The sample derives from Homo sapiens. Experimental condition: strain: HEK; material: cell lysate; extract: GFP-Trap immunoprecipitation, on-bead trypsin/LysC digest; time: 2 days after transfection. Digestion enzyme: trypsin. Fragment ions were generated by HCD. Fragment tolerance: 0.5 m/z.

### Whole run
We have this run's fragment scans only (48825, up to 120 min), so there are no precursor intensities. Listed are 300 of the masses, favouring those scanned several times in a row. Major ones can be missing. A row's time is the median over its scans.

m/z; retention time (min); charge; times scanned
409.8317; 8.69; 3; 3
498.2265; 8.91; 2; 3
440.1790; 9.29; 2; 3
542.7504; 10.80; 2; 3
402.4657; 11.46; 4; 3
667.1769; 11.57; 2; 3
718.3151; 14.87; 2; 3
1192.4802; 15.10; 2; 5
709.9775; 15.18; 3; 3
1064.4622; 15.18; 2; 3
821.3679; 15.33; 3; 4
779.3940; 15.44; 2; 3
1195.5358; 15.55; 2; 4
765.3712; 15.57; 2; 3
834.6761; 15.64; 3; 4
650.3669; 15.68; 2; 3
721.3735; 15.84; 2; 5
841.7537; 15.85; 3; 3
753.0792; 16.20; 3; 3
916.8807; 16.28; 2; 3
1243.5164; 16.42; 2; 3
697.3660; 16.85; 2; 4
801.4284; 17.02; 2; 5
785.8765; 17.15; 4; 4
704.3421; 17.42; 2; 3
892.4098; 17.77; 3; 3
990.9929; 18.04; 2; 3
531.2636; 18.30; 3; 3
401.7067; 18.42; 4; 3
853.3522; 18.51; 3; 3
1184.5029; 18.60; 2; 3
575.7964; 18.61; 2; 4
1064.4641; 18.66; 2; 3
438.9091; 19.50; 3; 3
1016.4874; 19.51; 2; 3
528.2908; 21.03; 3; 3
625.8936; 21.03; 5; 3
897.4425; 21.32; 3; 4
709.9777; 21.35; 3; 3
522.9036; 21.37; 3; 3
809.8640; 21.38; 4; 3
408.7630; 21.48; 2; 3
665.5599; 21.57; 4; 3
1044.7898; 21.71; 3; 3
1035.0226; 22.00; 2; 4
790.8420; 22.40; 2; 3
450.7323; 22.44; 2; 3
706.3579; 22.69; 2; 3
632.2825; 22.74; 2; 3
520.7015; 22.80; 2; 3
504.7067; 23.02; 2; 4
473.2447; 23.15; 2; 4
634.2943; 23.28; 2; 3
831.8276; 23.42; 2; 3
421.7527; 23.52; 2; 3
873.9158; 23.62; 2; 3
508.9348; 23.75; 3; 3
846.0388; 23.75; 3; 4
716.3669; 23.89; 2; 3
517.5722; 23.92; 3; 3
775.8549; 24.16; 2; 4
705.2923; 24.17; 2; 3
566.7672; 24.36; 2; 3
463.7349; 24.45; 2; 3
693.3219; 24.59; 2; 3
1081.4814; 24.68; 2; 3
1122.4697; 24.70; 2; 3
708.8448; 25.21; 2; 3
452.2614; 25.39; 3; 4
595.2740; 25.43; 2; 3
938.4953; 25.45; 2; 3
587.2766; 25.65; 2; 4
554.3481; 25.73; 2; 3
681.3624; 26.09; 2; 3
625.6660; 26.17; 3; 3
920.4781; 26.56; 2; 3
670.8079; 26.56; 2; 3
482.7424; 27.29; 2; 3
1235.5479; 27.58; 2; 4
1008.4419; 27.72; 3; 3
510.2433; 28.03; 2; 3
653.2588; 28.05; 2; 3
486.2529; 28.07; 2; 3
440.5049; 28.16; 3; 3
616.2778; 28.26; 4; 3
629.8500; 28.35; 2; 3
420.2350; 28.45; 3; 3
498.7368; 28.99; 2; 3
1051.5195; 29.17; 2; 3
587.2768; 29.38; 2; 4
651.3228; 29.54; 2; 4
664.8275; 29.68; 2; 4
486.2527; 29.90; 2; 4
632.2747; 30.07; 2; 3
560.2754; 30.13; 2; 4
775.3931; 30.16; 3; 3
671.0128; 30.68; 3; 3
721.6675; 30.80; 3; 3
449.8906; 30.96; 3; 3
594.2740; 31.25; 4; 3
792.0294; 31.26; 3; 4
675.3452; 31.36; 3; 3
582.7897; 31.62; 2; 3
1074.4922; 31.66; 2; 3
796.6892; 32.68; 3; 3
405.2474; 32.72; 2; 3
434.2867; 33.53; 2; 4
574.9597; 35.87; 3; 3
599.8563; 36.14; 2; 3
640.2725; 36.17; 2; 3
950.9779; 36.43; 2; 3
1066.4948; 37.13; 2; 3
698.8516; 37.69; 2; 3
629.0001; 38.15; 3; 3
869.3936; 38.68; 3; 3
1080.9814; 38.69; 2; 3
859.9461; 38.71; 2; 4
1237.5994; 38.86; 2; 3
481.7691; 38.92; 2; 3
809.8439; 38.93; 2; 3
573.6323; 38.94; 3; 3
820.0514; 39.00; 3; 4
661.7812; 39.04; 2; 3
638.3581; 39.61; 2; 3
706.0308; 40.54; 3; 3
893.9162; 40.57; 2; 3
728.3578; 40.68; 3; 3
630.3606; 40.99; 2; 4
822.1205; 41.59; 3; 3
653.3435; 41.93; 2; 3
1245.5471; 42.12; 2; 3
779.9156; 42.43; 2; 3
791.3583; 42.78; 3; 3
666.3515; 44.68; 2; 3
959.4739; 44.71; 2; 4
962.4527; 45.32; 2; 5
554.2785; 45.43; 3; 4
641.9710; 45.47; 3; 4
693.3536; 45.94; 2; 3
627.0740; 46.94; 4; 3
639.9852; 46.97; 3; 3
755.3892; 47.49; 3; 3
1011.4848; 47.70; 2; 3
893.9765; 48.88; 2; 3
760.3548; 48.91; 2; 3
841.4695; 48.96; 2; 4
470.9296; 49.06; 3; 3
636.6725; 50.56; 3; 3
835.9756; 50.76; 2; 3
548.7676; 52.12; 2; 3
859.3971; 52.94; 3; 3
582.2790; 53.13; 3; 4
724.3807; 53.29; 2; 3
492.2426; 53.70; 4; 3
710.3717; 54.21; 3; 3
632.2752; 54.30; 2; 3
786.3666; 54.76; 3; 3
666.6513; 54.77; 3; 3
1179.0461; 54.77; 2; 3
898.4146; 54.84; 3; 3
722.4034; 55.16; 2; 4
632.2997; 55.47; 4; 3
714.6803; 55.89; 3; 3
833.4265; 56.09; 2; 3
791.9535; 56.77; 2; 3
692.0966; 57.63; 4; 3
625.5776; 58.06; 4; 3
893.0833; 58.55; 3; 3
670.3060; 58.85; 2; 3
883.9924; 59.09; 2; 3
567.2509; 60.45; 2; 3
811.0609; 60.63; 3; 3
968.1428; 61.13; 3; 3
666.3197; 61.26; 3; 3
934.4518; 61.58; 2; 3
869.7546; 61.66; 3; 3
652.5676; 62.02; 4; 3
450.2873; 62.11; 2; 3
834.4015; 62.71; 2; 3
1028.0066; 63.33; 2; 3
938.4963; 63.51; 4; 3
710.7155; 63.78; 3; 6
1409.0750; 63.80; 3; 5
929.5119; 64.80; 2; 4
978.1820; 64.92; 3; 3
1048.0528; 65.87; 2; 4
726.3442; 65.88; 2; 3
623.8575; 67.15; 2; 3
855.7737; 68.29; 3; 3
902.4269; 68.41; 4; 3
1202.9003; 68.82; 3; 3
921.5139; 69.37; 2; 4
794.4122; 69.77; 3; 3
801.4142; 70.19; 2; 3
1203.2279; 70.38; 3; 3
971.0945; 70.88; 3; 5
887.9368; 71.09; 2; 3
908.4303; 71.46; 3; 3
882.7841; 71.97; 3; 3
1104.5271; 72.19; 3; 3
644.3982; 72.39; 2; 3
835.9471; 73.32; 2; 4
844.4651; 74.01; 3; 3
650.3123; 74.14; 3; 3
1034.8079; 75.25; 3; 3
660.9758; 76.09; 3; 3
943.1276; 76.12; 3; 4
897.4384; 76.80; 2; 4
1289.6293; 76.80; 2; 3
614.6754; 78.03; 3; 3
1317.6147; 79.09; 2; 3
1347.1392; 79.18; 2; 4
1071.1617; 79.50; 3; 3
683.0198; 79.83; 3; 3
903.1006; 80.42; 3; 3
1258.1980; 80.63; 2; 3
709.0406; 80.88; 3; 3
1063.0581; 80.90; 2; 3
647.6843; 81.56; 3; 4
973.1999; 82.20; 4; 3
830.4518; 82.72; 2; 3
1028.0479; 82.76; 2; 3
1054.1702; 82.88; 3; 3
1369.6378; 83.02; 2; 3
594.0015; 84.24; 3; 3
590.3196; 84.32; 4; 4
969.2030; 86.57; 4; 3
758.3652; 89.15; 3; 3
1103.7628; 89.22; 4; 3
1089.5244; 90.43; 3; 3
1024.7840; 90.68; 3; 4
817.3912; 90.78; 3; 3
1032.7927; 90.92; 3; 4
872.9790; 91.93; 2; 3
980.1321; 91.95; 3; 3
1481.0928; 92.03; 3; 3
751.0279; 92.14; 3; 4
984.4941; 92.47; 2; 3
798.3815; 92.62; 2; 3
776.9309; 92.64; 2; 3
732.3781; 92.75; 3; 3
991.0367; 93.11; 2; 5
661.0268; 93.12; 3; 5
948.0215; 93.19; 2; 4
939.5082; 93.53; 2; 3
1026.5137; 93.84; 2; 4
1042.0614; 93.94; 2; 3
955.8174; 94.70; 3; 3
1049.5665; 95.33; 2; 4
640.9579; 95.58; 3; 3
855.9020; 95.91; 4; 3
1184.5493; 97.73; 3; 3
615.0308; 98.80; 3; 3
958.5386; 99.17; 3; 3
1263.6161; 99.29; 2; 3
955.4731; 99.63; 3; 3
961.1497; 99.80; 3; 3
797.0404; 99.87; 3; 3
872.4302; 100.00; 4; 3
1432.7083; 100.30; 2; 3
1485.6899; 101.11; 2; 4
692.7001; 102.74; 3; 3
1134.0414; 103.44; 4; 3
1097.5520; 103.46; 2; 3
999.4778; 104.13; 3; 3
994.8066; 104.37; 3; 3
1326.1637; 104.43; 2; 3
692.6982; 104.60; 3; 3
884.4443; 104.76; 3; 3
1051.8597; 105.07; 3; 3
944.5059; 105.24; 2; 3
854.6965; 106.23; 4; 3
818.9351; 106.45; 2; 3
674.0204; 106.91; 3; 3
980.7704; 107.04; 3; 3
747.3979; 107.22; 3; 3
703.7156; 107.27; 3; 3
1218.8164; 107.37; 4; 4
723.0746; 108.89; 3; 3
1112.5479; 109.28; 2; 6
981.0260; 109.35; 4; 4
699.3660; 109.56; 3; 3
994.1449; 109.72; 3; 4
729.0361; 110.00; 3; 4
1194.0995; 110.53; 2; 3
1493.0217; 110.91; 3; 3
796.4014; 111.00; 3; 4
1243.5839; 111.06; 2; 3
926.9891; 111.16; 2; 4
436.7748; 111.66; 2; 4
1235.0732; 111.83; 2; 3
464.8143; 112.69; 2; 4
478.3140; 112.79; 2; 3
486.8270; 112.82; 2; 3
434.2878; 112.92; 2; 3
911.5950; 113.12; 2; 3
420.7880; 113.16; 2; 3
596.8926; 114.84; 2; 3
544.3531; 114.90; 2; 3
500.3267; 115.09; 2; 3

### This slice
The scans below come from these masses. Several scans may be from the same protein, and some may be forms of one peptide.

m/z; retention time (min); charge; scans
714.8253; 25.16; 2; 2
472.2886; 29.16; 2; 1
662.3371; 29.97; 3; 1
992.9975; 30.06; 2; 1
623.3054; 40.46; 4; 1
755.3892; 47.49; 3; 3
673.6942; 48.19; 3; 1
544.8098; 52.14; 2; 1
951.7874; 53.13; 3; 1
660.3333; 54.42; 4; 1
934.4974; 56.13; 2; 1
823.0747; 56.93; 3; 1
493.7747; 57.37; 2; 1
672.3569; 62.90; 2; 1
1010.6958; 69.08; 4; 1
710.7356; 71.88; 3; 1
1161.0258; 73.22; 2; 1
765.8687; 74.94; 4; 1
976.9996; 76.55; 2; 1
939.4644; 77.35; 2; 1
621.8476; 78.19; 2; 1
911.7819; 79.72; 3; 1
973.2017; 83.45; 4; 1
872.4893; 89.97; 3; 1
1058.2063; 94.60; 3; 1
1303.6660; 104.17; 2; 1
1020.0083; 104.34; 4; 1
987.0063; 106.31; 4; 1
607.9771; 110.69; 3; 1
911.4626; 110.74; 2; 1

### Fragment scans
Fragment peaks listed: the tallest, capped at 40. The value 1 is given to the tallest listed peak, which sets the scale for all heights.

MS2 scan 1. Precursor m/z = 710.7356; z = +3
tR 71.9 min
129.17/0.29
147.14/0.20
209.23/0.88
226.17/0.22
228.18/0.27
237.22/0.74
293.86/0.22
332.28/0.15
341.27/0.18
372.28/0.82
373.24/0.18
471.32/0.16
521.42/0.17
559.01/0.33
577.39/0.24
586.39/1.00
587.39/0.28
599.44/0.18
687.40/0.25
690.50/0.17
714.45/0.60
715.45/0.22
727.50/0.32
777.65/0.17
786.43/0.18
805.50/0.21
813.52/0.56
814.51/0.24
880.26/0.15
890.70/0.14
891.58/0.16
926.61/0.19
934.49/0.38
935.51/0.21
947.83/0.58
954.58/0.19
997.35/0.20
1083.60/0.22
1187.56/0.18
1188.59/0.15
Peak assignments:
* 147.14 = y1
* 372.28 = y3
* 471.32 = y4
* 599.44 = y5
* 727.50 = y6
* 954.58 = y8
* 1083.60 = y9
* 777.65 = y13++
* 947.83 = y16++
* 997.35 = y17++
* 237.22 = b2
* 577.39 = b5
* 690.50 = b6
* 805.50 = b7
* 934.49 = b8
* 880.26 = b15++
* 129.17 = y1-H2O
* 332.28 = b3-H2O
* 209.23 = a2
* 373.24 = y3 iso1
* 935.51 = b8 iso1
Sequence: HVLNLLDEIENIKQVPQK
Confidence in the match: 99%
Protein: Exocyst complex component 4 (EXOC4, Q96A65)

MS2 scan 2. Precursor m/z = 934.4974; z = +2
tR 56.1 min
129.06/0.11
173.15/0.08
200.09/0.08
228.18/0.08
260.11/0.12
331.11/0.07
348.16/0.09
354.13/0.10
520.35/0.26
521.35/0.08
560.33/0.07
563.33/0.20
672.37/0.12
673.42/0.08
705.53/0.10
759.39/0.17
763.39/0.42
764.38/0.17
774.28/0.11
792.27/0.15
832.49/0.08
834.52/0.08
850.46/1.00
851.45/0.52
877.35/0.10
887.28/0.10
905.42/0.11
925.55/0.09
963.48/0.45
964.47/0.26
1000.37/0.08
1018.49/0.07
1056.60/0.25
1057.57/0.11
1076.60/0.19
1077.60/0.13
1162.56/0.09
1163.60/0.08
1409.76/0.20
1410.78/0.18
Peak assignments:
* 563.33 = y5
* 759.39 = y7
* 1056.60 = y10
* 1409.76 = y13
* 705.53 = y13++
* 129.06 = b2
* 200.09 = b3
* 331.11 = b4
* 925.55 = precursor-H2O++
* 1057.57 = y10 iso1
* 1410.78 = y13 iso1
Sequence: AGAMQPQQPSLPVPPPPR
Confidence in the match: 90%
Protein: Granule associated Rac and RHOG effector protein 1 (GARRE1, O15063)

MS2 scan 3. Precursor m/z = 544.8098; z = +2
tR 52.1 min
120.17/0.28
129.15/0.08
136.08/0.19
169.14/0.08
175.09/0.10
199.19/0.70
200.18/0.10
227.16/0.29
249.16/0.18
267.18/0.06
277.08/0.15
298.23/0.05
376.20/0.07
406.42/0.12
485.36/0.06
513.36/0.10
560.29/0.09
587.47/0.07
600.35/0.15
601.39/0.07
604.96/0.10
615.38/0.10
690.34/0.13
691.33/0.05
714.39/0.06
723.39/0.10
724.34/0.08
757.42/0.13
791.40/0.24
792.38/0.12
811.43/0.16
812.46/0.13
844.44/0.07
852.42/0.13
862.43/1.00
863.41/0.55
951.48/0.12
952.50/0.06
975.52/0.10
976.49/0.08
Peak assignments:
* 175.09 = y1
* 587.47 = y5
* 690.34 = y6
* 791.40 = y7
* 862.43 = y8
* 975.52 = y9
* 227.16 = b2
* 298.23 = b3
* 513.36 = y4-NH3
* 844.44 = y8-H2O
* 199.19 = a2
* 691.33 = y6 iso1
* 792.38 = y7 iso1
* 863.41 = y8 iso1
* 976.49 = y9 iso1
Sequence: IIATCGELLR
Confidence in the match: 90%
Protein: Conserved oligomeric Golgi complex subunit 7 (COG7, P83436)

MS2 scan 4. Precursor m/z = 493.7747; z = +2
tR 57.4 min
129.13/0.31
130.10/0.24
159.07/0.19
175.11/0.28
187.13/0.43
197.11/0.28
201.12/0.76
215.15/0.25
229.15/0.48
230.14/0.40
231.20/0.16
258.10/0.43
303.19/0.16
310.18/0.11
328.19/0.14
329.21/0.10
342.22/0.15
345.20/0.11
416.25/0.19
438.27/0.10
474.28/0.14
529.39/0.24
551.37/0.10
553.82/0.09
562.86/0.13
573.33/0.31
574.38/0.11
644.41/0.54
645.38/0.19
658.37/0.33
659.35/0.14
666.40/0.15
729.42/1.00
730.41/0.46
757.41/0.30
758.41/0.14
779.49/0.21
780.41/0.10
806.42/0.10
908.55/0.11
Peak assignments:
* 175.11 = y1
* 303.19 = y3
* 416.25 = y4
* 529.39 = y5
* 658.37 = y6
* 729.42 = y7
* 258.10 = b2
* 215.15 = y2-NH3
* 666.40 = b6-H2O
* 159.07 = W immonium
* 659.35 = y6 iso1
* 730.41 = y7 iso1
Sequence: AWAELLAGR
Confidence in the match: 99%
Protein: Fanconi anemia group A protein (FANCA, O15360)

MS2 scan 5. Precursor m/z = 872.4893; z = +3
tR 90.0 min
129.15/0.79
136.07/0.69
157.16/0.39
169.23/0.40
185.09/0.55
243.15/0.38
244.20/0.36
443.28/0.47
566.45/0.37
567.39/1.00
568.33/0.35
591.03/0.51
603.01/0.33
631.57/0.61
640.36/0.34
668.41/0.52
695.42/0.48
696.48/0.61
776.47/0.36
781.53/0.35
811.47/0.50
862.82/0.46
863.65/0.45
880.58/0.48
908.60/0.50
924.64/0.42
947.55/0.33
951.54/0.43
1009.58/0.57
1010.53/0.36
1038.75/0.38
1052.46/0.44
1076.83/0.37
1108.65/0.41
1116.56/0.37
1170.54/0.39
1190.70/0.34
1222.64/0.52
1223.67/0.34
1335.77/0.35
Peak assignments:
* 668.41 = y5
* 781.53 = y6
* 1009.58 = y8
* 1108.65 = y9
* 1222.64 = y10
* 1335.77 = y11
* 136.07 = b3++
* 696.48 = b7
* 811.47 = b8
* 924.64 = b9
* 591.03 = b11++
* 640.36 = b12++
* 157.16 = y1-H2O
* 243.15 = a3
* 1010.53 = y8 iso1
* 1223.67 = y10 iso1
Sequence: GGRVNIVDLQQVINVDLIHIENR via the M+1 peak
Confidence in the match: 99%
Protein: E3 UFM1-protein ligase 1 (UFL1, O94874)

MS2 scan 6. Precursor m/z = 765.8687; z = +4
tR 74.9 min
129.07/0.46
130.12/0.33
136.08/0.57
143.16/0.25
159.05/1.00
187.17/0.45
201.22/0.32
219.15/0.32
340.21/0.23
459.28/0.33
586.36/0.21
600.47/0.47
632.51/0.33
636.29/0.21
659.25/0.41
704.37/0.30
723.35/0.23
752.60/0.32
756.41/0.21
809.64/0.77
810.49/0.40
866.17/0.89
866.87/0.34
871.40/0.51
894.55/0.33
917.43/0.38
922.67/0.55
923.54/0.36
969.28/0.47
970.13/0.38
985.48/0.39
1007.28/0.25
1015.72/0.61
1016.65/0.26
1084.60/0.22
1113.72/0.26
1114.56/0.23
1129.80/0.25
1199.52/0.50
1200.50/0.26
Peak assignments:
* 459.28 = y3
* 871.40 = y7
* 985.48 = y8
* 1113.72 = y9
* 752.60 = y13++
* 809.64 = y14++
* 866.17 = y15++
* 922.67 = y16++
* 1015.72 = y17++
* 1129.80 = y19++
* 917.43 = b9
* 756.41 = y6-H2O
* 187.17 = a2
* 159.05 = W immonium
* 1114.56 = y9 iso1
Sequence: ITENASDADLWLLNSCTVKNPAEDHFR via the M+1 peak
Confidence in the match: 85%
Protein: Threonylcarbamoyladenosine tRNA methylthiotransferase (CDKAL1, Q5VV42)

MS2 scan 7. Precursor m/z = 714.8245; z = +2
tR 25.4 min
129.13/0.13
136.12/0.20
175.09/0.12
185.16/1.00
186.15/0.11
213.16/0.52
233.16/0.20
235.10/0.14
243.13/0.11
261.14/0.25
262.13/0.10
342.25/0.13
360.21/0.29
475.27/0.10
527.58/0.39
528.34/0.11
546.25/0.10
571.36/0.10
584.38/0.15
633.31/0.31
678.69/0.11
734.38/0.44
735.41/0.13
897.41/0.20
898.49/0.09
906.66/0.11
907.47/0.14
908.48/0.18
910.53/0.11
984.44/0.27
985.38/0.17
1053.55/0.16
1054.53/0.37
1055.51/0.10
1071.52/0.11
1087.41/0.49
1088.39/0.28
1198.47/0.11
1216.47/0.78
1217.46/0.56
Peak assignments:
* 175.09 = y1
* 360.21 = y3
* 475.27 = y4
* 546.25 = y5
* 633.31 = y6
* 734.38 = y7
* 897.41 = y8
* 984.44 = y9
* 1087.41 = y10
* 1216.47 = y11
* 213.16 = b2
* 342.25 = b3
* 1198.47 = y11-H2O
* 185.16 = a2
* 136.12 = Y immonium
* 735.41 = y7 iso1
* 898.49 = y8 iso1
* 985.38 = y9 iso1
* 1088.39 = y10 iso1
* 1217.46 = y11 iso1
Sequence: VIECSYTSADGQR
Confidence in the match: 90%
Protein: 7-dehydrocholesterol reductase (DHCR7, Q9UBM7)

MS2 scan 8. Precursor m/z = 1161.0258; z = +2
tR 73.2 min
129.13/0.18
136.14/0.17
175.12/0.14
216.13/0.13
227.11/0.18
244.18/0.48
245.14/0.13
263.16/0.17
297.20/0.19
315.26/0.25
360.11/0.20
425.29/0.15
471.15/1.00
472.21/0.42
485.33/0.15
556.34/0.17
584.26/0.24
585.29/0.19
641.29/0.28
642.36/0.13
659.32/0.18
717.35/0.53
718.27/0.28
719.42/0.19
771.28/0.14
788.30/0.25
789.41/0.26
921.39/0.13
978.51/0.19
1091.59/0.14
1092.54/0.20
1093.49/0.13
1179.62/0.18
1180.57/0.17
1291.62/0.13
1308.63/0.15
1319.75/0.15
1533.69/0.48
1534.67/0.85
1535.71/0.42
Peak assignments:
* 244.18 = y2
* 315.26 = y3
* 717.35 = y7
* 921.39 = y9
* 978.51 = y10
* 1092.54 = y11
* 1179.62 = y12
* 1533.69 = y15
* 227.11 = b2
* 659.32 = b6
* 788.30 = b7
* 129.13 = y1-H2O
* 297.20 = y3-H2O
* 471.15 = b4-H2O
* 584.26 = b5-H2O
* 641.29 = b6-H2O
* 472.21 = b4-H2O iso1
* 642.36 = b6-H2O iso1
* 718.27 = y7 iso1
* 1093.49 = y11 iso1
* 1180.57 = y12 iso1
Sequence: EPFDLGEPEQSNGGFPCTTAPK
Confidence in the match: 90%
Protein: Endophilin-A2 (SH3GL1, Q99961)

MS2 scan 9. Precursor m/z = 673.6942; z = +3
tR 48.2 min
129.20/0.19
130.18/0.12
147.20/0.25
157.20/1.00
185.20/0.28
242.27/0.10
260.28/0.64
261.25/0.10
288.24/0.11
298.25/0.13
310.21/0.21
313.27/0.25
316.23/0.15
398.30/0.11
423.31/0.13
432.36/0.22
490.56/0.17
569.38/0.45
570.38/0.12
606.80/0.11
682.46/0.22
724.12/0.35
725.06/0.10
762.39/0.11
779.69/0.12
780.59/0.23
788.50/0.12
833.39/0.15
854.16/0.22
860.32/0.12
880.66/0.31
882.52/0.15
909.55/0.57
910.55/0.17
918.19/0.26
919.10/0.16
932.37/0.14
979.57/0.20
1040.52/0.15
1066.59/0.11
Peak assignments:
* 147.20 = y1
* 260.28 = y2
* 569.38 = y5
* 682.46 = y6
* 398.30 = y7++
* 882.52 = y8
* 979.57 = y9
* 490.56 = y9++
* 1066.59 = y10
* 724.12 = y13++
* 780.59 = y14++
* 854.16 = y15++
* 918.19 = y16++
* 185.20 = b2
* 313.27 = b3
* 1040.52 = b9
* 880.66 = b16++
* 129.20 = y1-H2O
* 242.27 = y2-H2O
* 157.20 = a2
* 432.36 = y4 or a4
* 570.38 = y5 iso1
Sequence: AIQFLHQDSPSLIHGDIK
Confidence in the match: 99%
Protein: Interleukin-1 receptor-associated kinase 1 (IRAK1, P51617)

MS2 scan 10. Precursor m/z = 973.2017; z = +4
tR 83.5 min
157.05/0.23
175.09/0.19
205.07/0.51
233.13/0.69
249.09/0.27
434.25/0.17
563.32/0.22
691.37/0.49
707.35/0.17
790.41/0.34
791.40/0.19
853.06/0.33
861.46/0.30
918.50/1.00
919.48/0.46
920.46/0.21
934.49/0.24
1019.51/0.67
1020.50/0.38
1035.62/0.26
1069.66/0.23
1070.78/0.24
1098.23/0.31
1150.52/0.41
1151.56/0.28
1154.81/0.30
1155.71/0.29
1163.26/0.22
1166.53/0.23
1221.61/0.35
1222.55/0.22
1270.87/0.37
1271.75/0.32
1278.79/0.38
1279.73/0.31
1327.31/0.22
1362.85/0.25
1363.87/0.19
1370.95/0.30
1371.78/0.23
Peak assignments:
* 175.09 = y1
* 434.25 = y3
* 563.32 = y4
* 691.37 = y5
* 790.41 = y6
* 861.46 = y7
* 918.50 = y8
* 1019.51 = y9
* 1150.52 = y10
* 1221.61 = y11
* 1163.26 = y33+++
* 233.13 = b2
* 1278.79 = b25++
* 853.06 = b25+++
* 1370.95 = b27++
* 157.05 = y1-H2O
* 205.07 = a2
* 791.40 = y6 iso1
* 919.48 = y8 iso1
* 1020.50 = y9 iso1
* 1151.56 = y10 iso1
* 1222.55 = y11 iso1
Sequence: TMIGEPM[Oxidation]NFVHLTHIGSGEMGAGDGLAMTGAVQEQMR
Confidence in the match: 40%
Lower-ranked matches: TMIGEPMNFVHLTHIGSGEM[Oxidation]GAGDGLAMTGAVQEQMR 30%; TM[Oxidation]IGEPMNFVHLTHIGSGEMGAGDGLAMTGAVQEQMR 15%
These differ only in where the modification sits.
Protein: CDC42 small effector protein 1 (CDC42SE1, Q9NRR8)

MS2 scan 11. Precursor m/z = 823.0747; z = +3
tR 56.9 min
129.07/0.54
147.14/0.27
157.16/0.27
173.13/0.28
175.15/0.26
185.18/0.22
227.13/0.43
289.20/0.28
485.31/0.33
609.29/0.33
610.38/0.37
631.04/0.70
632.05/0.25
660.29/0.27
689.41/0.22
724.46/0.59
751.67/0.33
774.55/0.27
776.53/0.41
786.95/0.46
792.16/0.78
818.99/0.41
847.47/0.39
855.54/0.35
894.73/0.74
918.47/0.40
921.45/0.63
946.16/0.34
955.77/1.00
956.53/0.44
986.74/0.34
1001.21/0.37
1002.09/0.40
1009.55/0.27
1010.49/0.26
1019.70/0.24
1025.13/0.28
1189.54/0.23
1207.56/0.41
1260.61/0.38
Peak assignments:
* 147.14 = y1
* 921.45 = y7
* 1260.61 = y10
* 631.04 = y10++
* 185.18 = b2
* 1009.55 = b9
* 1207.56 = b11
* 847.47 = b15++
* 129.07 = y1-H2O
* 1025.13 = y17-H2O++
* 610.38 = b6-H2O
* 1189.54 = b11-H2O
* 157.16 = a2
Sequence: LADTLNHEDPTPEIFDDIQRK
Confidence in the match: 90%
Protein: Sorting nexin-13 (SNX13, Q9Y5W8)

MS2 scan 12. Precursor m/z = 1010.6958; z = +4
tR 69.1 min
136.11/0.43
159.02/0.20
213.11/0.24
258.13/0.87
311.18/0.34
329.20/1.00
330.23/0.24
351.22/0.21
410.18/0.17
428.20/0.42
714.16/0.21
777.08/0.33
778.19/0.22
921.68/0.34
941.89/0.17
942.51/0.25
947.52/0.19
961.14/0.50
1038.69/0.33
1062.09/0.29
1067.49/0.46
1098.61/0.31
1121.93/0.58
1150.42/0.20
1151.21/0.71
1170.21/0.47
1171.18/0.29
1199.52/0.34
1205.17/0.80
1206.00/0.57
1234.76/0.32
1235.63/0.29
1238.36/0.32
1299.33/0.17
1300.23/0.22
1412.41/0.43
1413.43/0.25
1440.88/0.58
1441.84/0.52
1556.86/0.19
Peak assignments:
* 351.22 = y3
* 1098.61 = y9
* 714.16 = y12++
* 1062.09 = y18++
* 1170.21 = y20++
* 1234.76 = y21++
* 1299.33 = y22++
* 1412.41 = y24++
* 941.89 = y24+++
* 1440.88 = y25++
* 961.14 = y25+++
* 1556.86 = y27++
* 1067.49 = y28+++
* 1121.93 = y29+++
* 1205.17 = y31+++
* 1238.36 = y32+++
* 258.13 = b3
* 329.20 = b4
* 428.20 = b5
* 311.18 = b4-H2O
* 410.18 = b5-H2O
* 1199.52 = b12-H2O
* 136.11 = Y immonium
Sequence: SAVAVYSYSCEGPEEESEDDSHLEGRDPDIWHVGFK
Confidence in the match: 90%
Protein: Alpha-ketoglutarate-dependent dioxygenase FTO (FTO, Q9C0B1)

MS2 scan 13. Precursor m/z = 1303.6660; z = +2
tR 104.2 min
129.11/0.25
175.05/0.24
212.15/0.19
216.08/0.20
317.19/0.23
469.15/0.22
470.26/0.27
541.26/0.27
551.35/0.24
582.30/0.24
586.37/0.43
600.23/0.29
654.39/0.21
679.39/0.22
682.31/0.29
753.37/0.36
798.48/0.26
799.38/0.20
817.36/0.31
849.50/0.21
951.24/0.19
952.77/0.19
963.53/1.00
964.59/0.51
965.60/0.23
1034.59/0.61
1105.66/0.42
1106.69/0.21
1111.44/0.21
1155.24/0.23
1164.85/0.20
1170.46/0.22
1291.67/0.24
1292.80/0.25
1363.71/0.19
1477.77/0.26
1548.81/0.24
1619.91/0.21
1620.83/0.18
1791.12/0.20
Peak assignments:
* 551.35 = y4
* 682.31 = y5
* 753.37 = y6
* 963.53 = y8
* 1034.59 = y9
* 1105.66 = y10
* 1291.67 = y11
* 1477.77 = y13
* 1548.81 = y14
* 1619.91 = y15
* 317.19 = b3
* 817.36 = b8
* 129.11 = y1-H2O
* 849.50 = y7-NH3
* 600.23 = b6-H2O
* 964.59 = y8 iso1
* 1106.69 = y10 iso1
* 1620.83 = y15 iso1
Sequence: STQSTLQAGLAADAWAAPIAMQIYK
Confidence in the match: 99%
Protein: Interleukin-1 receptor-associated kinase 1 (IRAK1, P51617)

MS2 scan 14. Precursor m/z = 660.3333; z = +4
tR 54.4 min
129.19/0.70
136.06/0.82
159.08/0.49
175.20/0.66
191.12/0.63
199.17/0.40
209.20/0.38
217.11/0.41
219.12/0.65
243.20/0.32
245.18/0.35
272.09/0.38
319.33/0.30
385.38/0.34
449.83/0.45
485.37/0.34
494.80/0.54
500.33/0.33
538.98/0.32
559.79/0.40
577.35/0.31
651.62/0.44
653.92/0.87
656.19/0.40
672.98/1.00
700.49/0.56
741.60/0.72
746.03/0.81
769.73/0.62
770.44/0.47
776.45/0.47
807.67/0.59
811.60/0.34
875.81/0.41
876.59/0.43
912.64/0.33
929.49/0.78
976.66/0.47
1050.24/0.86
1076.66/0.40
Peak assignments:
* 175.20 = y1
* 672.98 = y11++
* 912.64 = y15++
* 976.66 = y16++
* 651.62 = y16+++
* 1050.24 = y17++
* 700.49 = y17+++
* 807.67 = y20+++
* 219.12 = b2
* 875.81 = b15++
* 191.12 = a2
* 741.60 = y12++ or b19+++
* 656.19 = precursor-H2O++++
Sequence: AFIAHFQDNLHSVNRDLNELER
Confidence in the match: 99%
Protein: Mediator of RNA polymerase II transcription subunit 27 (MED27, Q6P2C8)

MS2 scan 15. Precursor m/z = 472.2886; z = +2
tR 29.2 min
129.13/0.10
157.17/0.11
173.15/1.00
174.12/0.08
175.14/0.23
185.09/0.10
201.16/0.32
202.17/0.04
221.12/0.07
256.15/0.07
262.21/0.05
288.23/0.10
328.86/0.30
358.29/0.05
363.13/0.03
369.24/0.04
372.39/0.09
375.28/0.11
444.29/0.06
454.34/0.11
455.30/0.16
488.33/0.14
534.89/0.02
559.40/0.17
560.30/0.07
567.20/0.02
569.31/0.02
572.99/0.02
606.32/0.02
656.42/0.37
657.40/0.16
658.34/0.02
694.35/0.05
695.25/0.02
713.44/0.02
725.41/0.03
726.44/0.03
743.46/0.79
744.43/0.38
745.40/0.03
Peak assignments:
* 175.14 = y1
* 288.23 = y2
* 444.29 = y3
* 743.46 = y6
* 372.39 = y6++
* 201.16 = b2
* 656.42 = b6
* 328.86 = b6++
* 157.17 = y1-H2O
* 725.41 = y6-H2O
* 726.44 = y6-NH3
* 369.24 = b4-H2O
* 173.15 = a2
* 657.40 = b6 iso1
* 744.43 = y6 iso1
Sequence: LSADIRLR
Confidence in the match: 25%
Protein: Microtubule-associated serine/threonine-protein kinase 3 (MAST3, O60307), if the peptide is right

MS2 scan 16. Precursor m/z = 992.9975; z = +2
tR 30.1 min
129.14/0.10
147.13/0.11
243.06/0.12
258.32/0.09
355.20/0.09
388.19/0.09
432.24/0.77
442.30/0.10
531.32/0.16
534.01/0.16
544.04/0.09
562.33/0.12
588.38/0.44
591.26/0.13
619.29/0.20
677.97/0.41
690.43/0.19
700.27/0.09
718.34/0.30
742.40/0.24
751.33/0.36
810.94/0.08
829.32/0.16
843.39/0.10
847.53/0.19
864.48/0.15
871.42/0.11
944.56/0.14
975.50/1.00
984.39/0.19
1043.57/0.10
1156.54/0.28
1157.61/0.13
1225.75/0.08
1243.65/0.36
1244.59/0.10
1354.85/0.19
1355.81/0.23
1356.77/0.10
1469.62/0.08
Peak assignments:
* 147.13 = y1
* 388.19 = y3
* 742.40 = y6
* 829.32 = y7
* 843.39 = b8
* 944.56 = b9
* 1043.57 = b10
* 1156.54 = b11
* 1243.65 = b12
* 1355.81 = y12-NH3
* 677.97 = y12-H2O++
* 1225.75 = b12-H2O
* 700.27 = a7
* 129.14 = a1 or y1-H2O
* 1157.61 = b11 iso1
* 1244.59 = b12 iso1
* 1356.77 = y12-NH3 iso1
Sequence: RASPNSDDTVLSPQELQK
Confidence in the match: 90%
Protein: Armadillo repeat-containing X-linked protein 3 (ARMCX3, Q9UH62)

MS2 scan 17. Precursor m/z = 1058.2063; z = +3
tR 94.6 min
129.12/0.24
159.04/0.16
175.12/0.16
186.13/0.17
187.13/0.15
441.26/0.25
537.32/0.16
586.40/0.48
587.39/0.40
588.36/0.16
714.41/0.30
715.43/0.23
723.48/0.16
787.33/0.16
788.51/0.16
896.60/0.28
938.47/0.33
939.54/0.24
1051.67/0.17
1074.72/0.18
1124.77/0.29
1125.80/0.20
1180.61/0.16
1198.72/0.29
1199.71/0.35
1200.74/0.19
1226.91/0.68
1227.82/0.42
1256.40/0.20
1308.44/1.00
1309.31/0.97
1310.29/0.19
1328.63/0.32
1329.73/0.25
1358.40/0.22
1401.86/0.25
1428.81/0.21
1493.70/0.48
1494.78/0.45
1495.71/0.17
Peak assignments:
* 175.12 = y1
* 537.32 = y5
* 723.48 = y7
* 938.47 = y9
* 1051.67 = y10
* 1180.61 = y11
* 1493.70 = y14
* 896.60 = y17++
* 1124.77 = y22++
* 1226.91 = y24++
* 1308.44 = y25++
* 441.26 = b5-H2O
* 159.04 = a2
* 939.54 = y9 iso1
* 1494.78 = y14 iso1
Sequence: VSANSVYGFTGAQVGKLPCLEISQSVTGFGR
Confidence in the match: 90%
Protein: DNA polymerase delta catalytic subunit (POLD1, P28340)

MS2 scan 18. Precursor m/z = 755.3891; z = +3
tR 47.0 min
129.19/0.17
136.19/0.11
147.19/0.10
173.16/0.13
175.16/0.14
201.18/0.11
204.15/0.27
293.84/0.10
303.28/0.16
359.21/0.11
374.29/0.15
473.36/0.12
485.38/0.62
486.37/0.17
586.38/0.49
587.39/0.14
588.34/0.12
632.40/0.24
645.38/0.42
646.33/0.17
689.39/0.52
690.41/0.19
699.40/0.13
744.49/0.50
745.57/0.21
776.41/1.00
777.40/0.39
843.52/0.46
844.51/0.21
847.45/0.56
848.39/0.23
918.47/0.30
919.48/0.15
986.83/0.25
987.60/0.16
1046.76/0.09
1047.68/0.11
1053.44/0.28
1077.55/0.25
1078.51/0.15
Peak assignments: none
Sequence: none found

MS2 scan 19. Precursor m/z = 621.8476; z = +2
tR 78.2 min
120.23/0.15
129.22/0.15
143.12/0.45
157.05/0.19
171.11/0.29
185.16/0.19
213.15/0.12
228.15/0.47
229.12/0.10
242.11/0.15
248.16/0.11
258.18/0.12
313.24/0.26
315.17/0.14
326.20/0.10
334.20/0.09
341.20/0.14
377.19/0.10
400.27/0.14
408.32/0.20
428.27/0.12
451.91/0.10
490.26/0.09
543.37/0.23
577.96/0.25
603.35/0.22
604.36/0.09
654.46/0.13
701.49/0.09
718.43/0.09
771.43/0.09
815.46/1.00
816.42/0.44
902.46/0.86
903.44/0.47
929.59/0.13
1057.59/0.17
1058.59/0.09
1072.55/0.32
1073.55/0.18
Peak assignments:
* 377.19 = y3
* 490.26 = y4
* 603.35 = y5
* 718.43 = y6
* 815.46 = y7
* 408.32 = y7++
* 902.46 = y8
* 451.91 = y8++
* 1072.55 = y10
* 171.11 = b2
* 228.15 = b3
* 341.20 = b4
* 428.27 = b5
* 157.05 = y1-H2O
* 143.12 = a2
* 313.24 = a4
* 400.27 = a5
* 604.36 = y5 iso1
* 816.42 = y7 iso1
* 903.44 = y8 iso1
* 1073.55 = y10 iso1
Sequence: GLGLSPDLIVCR
Confidence in the match: 90%
Protein: CTP synthase 2 (CTPS2, Q9NRF8)

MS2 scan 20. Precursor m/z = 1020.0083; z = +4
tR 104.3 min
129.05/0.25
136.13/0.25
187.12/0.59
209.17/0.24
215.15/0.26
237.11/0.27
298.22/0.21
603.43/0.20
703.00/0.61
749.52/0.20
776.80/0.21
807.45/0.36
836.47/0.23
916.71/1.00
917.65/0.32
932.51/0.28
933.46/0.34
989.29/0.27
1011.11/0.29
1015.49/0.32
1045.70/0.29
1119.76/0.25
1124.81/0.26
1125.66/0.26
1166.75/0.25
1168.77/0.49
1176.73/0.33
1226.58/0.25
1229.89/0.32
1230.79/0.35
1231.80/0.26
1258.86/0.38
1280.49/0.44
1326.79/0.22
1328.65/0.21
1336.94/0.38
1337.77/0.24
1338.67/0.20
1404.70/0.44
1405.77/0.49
Peak assignments:
* 209.17 = y3++
* 603.43 = y5
* 932.51 = y8
* 1045.70 = y9
* 1404.70 = y12
* 703.00 = y12++
* 215.15 = b2
* 1280.49 = b22++
* 1336.94 = b23++
* 1011.11 = b26+++
* 187.12 = a2
* 1015.49 = precursor-H2O++++
* 136.13 = Y immonium
Sequence: TLPADQKPECRPYWEKDDASMPLPFDLTDIVSELR via the M+1 peak
Confidence in the match: 80%
Lower-ranked matches: TLPADQ[+0.9840]KPECRPYWEKDDASMPLPFDLTDIVSELR 10%
Either deamidation, or the instrument picked a heavier isotope.
Protein: Alpha-ketoglutarate-dependent dioxygenase FTO (FTO, Q9C0B1)

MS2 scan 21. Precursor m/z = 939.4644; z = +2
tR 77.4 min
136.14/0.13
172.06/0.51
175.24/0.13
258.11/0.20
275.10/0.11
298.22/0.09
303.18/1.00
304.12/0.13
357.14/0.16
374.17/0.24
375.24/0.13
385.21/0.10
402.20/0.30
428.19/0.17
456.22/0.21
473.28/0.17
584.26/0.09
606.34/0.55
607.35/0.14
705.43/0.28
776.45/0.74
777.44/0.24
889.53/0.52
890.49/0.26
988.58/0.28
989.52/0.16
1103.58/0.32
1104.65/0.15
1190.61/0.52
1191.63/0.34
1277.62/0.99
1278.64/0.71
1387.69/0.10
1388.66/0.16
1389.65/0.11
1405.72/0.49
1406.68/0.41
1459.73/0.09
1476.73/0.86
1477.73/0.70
Peak assignments:
* 175.24 = y1
* 375.24 = y3
* 606.34 = y5
* 705.43 = y6
* 776.45 = y7
* 889.53 = y8
* 988.58 = y9
* 1103.58 = y10
* 1190.61 = y11
* 1277.62 = y12
* 1405.72 = y13
* 1476.73 = y14
* 172.06 = b2
* 303.18 = b3
* 402.20 = b4
* 473.28 = b5
* 1387.69 = y13-H2O
* 1388.66 = y13-NH3
* 1459.73 = y14-NH3
* 385.21 = b4-NH3
* 456.22 = b5-NH3
* 584.26 = b6-NH3
* 275.10 = a3
* 374.17 = a4
* 607.35 = y5 iso1
* 777.44 = y7 iso1
* 890.49 = y8 iso1
* 1104.65 = y10 iso1
* 1191.63 = y11 iso1
* 1278.64 = y12 iso1
* 1389.65 = y13-NH3 iso1
* 1406.68 = y13 iso1
* 1477.73 = y14 iso1
Sequence: GNMVAQSSDVIAVCQSLR
Confidence in the match: 90%
Protein: MMS19 nucleotide excision repair protein homolog (MMS19, Q96T76)

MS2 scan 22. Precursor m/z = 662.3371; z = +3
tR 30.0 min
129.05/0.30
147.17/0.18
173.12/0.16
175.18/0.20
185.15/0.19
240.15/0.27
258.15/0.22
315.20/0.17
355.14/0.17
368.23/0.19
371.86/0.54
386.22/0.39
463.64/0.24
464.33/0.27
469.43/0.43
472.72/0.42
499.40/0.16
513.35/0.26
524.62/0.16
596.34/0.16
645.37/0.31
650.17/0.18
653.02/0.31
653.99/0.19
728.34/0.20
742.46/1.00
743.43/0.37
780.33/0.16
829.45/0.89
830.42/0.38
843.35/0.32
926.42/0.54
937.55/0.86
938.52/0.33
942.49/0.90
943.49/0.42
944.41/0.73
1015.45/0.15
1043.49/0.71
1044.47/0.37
Same neutral mass as scan 16, at another charge and at about the same time. Recurring here: that scan's b8, b9, b10, y1, y6 and y7.
Peak assignments:
* 147.17 = y1
* 645.37 = y5
* 742.46 = y6
* 371.86 = y6++
* 829.45 = y7
* 942.49 = y8
* 315.20 = b3
* 728.34 = b7
* 843.35 = b8
* 944.41 = b9
* 472.72 = b9++
* 1043.49 = b10
* 258.15 = y2-NH3
* 596.34 = b6-NH3
* 926.42 = b9-H2O
* 463.64 = b9-H2O++
* 513.35 = b10-H2O++
* 129.05 = a1 or y1-H2O
* 743.43 = y6 iso1
* 830.42 = y7 iso1
* 943.49 = y8 iso1
* 1044.47 = b10 iso1
Sequence: RASPNSDDTVLSPQELQK
Confidence in the match: 99%
Protein: Armadillo repeat-containing X-linked protein 3 (ARMCX3, Q9UH62)

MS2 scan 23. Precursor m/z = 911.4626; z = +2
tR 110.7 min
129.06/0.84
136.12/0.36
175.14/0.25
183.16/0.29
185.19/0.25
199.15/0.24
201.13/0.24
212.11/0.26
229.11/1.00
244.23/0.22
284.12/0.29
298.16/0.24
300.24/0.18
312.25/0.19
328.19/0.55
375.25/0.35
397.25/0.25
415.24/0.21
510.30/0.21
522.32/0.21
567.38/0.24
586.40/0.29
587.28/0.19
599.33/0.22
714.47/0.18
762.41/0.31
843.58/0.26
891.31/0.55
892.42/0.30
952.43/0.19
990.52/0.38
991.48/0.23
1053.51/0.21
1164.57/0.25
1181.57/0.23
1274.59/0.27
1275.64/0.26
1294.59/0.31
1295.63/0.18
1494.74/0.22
Peak assignments:
* 375.25 = y3
* 522.32 = y4
* 1053.51 = y9
* 1181.57 = y10
* 1294.59 = y11
* 1494.74 = y13
* 229.11 = b2
* 328.19 = b3
* 415.24 = b4
* 1164.57 = y10-NH3
* 212.11 = b2-NH3
* 397.25 = b4-H2O
* 510.30 = b5-H2O
* 201.13 = a2
* 300.24 = a3
* 1295.63 = y11 iso1
Sequence: NNVSLLQSCIDLFKNN
Confidence in the match: 90%
Protein: Sorting nexin-5 (SNX5, Q9Y5X3)

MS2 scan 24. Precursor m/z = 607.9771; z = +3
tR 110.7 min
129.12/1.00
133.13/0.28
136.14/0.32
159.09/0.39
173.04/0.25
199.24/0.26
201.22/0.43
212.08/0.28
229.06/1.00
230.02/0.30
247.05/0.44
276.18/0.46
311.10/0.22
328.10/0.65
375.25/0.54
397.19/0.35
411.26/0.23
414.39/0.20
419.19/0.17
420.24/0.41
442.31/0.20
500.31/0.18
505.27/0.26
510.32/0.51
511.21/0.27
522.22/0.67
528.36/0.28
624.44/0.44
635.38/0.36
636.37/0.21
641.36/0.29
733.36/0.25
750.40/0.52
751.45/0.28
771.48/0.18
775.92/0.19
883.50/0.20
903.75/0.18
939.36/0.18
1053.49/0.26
Same neutral mass as scan 23, at another charge and at about the same time. Shared peaks include scan 23's b2, b3, y3, y4 and y9.
Peak assignments:
* 133.13 = y1
* 247.05 = y2
* 375.25 = y3
* 522.22 = y4
* 635.38 = y5
* 750.40 = y6
* 1053.49 = y9
* 229.06 = b2
* 328.10 = b3
* 528.36 = b5
* 641.36 = b6
* 505.27 = y4-NH3
* 733.36 = y6-NH3
* 212.08 = b2-NH3
* 311.10 = b3-NH3
* 397.19 = b4-H2O
* 201.22 = a2
* 500.31 = a5
Sequence: NNVSLLQSCIDLFKNN
Confidence in the match: 90%
Protein: Sorting nexin-5 (SNX5, Q9Y5X3)

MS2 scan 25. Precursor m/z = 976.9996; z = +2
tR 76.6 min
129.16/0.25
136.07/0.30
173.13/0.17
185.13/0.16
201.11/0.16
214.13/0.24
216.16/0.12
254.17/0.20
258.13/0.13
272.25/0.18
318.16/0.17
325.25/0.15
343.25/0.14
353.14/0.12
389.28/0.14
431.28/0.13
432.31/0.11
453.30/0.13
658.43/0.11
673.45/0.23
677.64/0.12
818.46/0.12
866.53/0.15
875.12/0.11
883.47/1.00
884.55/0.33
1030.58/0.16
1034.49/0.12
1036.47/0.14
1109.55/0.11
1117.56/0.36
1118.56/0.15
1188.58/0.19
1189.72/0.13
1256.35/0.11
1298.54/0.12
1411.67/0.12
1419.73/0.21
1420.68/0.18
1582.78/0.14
Peak assignments:
* 318.16 = y3
* 431.28 = y4
* 658.43 = y6
* 883.47 = y9
* 1030.58 = y10
* 1117.56 = y11
* 1188.58 = y12
* 1419.73 = y14
* 1582.78 = y15
* 272.25 = b3
* 129.16 = y1-H2O
* 866.53 = y9-NH3
* 254.17 = b3-H2O
* 353.14 = b4-H2O
* 818.46 = b8-H2O
* 343.25 = a4
* 136.07 = Y immonium
* 884.55 = y9 iso1
* 1118.56 = y11 iso1
* 1189.72 = y12 iso1
* 1420.68 = y14 iso1
Sequence: LGTVYCQASFPGANIIGNK
Confidence in the match: 90%
Protein: Glucocorticoid receptor (NR3C1, P04150)

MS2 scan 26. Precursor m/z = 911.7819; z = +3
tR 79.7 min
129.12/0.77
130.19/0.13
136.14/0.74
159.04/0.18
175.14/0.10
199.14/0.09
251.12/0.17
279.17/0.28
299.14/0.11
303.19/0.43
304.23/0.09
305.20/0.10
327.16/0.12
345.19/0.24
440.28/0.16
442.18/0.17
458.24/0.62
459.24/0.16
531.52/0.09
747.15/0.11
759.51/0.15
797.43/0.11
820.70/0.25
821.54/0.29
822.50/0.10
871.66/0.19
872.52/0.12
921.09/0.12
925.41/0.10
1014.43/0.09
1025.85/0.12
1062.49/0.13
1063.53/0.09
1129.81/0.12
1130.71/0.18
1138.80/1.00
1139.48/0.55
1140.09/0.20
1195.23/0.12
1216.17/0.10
Peak assignments:
* 175.14 = y1
* 303.19 = y2
* 797.43 = y6
* 925.41 = y7
* 1062.49 = y8
* 1025.85 = y16++
* 1138.80 = y18++
* 1195.23 = y19++
* 345.19 = b3
* 458.24 = b4
* 1216.17 = b20++
* 199.14 = b2-H2O
* 327.16 = b3-H2O
* 440.28 = b4-H2O
* 759.51 = y12++ or y18+++
* 136.14 = Y immonium
* 459.24 = b4 iso1
* 1063.53 = y8 iso1
Sequence: SEKIPEYQQLLNDIHQCYLDQR
Confidence in the match: 90%
Protein: Conserved oligomeric Golgi complex subunit 3 (COG3, Q96JB2)

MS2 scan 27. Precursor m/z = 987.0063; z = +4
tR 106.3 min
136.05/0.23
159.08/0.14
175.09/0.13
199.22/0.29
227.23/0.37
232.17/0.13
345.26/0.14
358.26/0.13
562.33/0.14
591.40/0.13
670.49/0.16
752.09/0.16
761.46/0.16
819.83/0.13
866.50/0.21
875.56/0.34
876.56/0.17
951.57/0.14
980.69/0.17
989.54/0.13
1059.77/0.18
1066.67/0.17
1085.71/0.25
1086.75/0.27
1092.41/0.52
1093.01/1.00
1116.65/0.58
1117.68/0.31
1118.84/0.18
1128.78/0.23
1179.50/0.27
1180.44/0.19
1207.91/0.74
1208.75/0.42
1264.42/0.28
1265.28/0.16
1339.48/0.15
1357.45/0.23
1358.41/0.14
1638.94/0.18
Peak assignments:
* 175.09 = y1
* 819.83 = y14++
* 1128.78 = y20++
* 1179.50 = y21++
* 1207.91 = y22++
* 1264.42 = y23++
* 1357.45 = y24++
* 1092.41 = y29+++
* 227.23 = b2
* 358.26 = b3
* 199.22 = a2
* 136.05 = Y immonium
* 159.08 = W immonium
Sequence: ILMANGAPFTTDWLGTSPLHLAAQYGHYSTTEVLLR
Confidence in the match: 90%
Protein: GA-binding protein subunit beta-1 (GABPB1, Q06547)

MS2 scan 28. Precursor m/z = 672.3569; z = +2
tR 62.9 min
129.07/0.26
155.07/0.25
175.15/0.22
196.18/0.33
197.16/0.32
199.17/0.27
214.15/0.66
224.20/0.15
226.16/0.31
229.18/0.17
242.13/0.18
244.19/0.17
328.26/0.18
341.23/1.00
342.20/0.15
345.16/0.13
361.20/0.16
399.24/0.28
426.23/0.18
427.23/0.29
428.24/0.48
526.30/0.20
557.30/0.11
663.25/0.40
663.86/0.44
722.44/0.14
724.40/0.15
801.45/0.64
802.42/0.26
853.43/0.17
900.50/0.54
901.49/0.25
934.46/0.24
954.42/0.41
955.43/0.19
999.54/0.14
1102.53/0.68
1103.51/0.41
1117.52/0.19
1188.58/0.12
Peak assignments:
* 244.19 = y2
* 341.23 = y3
* 428.24 = y4
* 557.30 = y5
* 801.45 = y7
* 900.50 = y8
* 999.54 = y9
* 1102.53 = y10
* 242.13 = b2
* 345.16 = b3
* 129.07 = y1-H2O
* 226.16 = y2-H2O
* 224.20 = b2-H2O
* 328.26 = b3-NH3
* 426.23 = b4-H2O
* 427.23 = b4-NH3
* 526.30 = b5-NH3
* 214.15 = a2
* 663.25 = precursor-H2O++
* 802.42 = y7 iso1
* 901.49 = y8 iso1
* 1103.51 = y10 iso1
Sequence: QICVVMLESPPK
Confidence in the match: 90%
Protein: a variant or close relative of Poly(rC)-binding protein 2 (PCBP2, Q15366)

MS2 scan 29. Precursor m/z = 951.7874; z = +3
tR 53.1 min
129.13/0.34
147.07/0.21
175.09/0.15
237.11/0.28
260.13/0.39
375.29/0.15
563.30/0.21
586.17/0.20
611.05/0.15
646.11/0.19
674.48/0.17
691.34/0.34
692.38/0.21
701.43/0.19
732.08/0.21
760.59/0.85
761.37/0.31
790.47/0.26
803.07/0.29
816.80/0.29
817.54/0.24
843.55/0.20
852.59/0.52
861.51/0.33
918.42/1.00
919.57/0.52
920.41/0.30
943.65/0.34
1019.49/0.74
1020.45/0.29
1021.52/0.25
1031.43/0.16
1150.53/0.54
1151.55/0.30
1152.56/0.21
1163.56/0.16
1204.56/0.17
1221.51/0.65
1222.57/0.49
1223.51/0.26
Peak assignments:
* 175.09 = y1
* 563.30 = y4
* 691.34 = y5
* 790.47 = y6
* 861.51 = y7
* 918.42 = y8
* 1019.49 = y9
* 1150.53 = y10
* 1221.51 = y11
* 237.11 = b2
* 701.43 = b6
* 1031.43 = b10
* 674.48 = b14++
* 732.08 = b15++
* 760.59 = b16++
* 816.80 = b17++
* 852.59 = b18++
* 1204.56 = y11-NH3
* 843.55 = b18-H2O++
* 646.11 = b13++ or b20+++
* 919.57 = y8 iso1
* 1020.45 = y9 iso1
* 1151.55 = y10 iso1
* 1222.57 = y11 iso1
Sequence: VHLTHIGSGEMGAGDGLAMTGAVQEQMR
Confidence in the match: 99%
Protein: CDC42 small effector protein 1 (CDC42SE1, Q9NRR8)

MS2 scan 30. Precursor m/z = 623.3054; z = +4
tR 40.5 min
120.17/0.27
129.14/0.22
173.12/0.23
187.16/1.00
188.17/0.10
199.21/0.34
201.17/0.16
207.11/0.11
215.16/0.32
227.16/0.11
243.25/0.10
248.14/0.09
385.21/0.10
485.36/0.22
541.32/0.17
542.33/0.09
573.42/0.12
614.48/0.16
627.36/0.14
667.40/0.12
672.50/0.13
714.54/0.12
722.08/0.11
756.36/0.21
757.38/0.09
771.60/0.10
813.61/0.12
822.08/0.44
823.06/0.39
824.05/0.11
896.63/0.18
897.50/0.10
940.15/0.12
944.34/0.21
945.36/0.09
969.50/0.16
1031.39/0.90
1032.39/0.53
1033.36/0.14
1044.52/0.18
Peak assignments:
* 248.14 = y2
* 672.50 = y12++
* 722.08 = y13++
* 896.63 = y16++
* 940.15 = y17++
* 541.32 = b5
* 129.14 = y1-H2O
* 120.17 = F immonium
Sequence: KVPSEASFSDVHLEEGESNSLTK
Confidence in the match: 90%
Protein: Conserved oligomeric Golgi complex subunit 3 (COG3, Q96JB2)

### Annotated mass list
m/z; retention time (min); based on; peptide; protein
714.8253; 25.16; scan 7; VIECSYTSADGQR; DHCR7
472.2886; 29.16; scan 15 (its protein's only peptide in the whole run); LSADIRLR (only a guess); MAST3, if the peptide is right (rests on one peptide)
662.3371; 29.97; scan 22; RASPNSDDTVLSPQELQK; ARMCX3
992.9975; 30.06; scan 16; RASPNSDDTVLSPQELQK; ARMCX3
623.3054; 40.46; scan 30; KVPSEASFSDVHLEEGESNSLTK; COG3
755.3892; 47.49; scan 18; no label; -
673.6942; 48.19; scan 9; AIQFLHQDSPSLIHGDIK; IRAK1
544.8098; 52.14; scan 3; IIATCGELLR; COG7
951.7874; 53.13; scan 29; VHLTHIGSGEMGAGDGLAMTGAVQEQMR; CDC42SE1
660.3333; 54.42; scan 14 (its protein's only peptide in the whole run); AFIAHFQDNLHSVNRDLNELER; MED27 (rests on one peptide)
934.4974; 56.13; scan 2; AGAMQPQQPSLPVPPPPR; GARRE1
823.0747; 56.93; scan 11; LADTLNHEDPTPEIFDDIQRK; SNX13
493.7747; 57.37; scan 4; AWAELLAGR; FANCA
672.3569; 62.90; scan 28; QICVVMLESPPK; a variant or close relative of PCBP2
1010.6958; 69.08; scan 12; SAVAVYSYSCEGPEEESEDDSHLEGRDPDIWHVGFK; FTO
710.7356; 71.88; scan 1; HVLNLLDEIENIKQVPQK; EXOC4
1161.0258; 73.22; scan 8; EPFDLGEPEQSNGGFPCTTAPK; SH3GL1
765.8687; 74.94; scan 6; ITENASDADLWLLNSCTVKNPAEDHFR via the M+1 peak; CDKAL1
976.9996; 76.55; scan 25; LGTVYCQASFPGANIIGNK; NR3C1
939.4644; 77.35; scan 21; GNMVAQSSDVIAVCQSLR; MMS19
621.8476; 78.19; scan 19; GLGLSPDLIVCR; CTPS2
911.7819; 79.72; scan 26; SEKIPEYQQLLNDIHQCYLDQR; COG3
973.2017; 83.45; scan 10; TMIGEPM[Oxidation]NFVHLTHIGSGEMGAGDGLAMTGAVQEQMR (site uncertain); CDC42SE1
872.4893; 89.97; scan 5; GGRVNIVDLQQVINVDLIHIENR via the M+1 peak; UFL1
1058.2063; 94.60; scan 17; VSANSVYGFTGAQVGKLPCLEISQSVTGFGR; POLD1
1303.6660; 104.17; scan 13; STQSTLQAGLAADAWAAPIAMQIYK; IRAK1
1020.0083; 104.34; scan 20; TLPADQKPECRPYWEKDDASMPLPFDLTDIVSELR via the M+1 peak (uncertain); FTO
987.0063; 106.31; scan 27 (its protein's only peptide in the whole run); ILMANGAPFTTDWLGTSPLHLAAQYGHYSTTEVLLR; GABPB1 (rests on one peptide)
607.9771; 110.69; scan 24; NNVSLLQSCIDLFKNN; SNX5
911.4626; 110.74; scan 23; NNVSLLQSCIDLFKNN; SNX5

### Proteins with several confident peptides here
- Scans 9 and 13: 2 peptides of Interleukin-1 receptor-associated kinase 1 (IRAK1, P51617). These scans cover residues 325-342 and 451-475 of its 712 residues.
- Scans 10 and 29: 2 peptides of CDC42 small effector protein 1 (CDC42SE1, Q9NRR8). These scans cover residues 28-64 of its 79 residues.
- Scans 12 and 20: 2 peptides of Alpha-ketoglutarate-dependent dioxygenase FTO (FTO, Q9C0B1). These scans cover residues 240-275 and 463-497 of its 505 residues.
- Scans 26 and 30: 2 peptides of Conserved oligomeric Golgi complex subunit 3 (COG3, Q96JB2). These scans cover residues 318-339 and 508-530 of its 828 residues.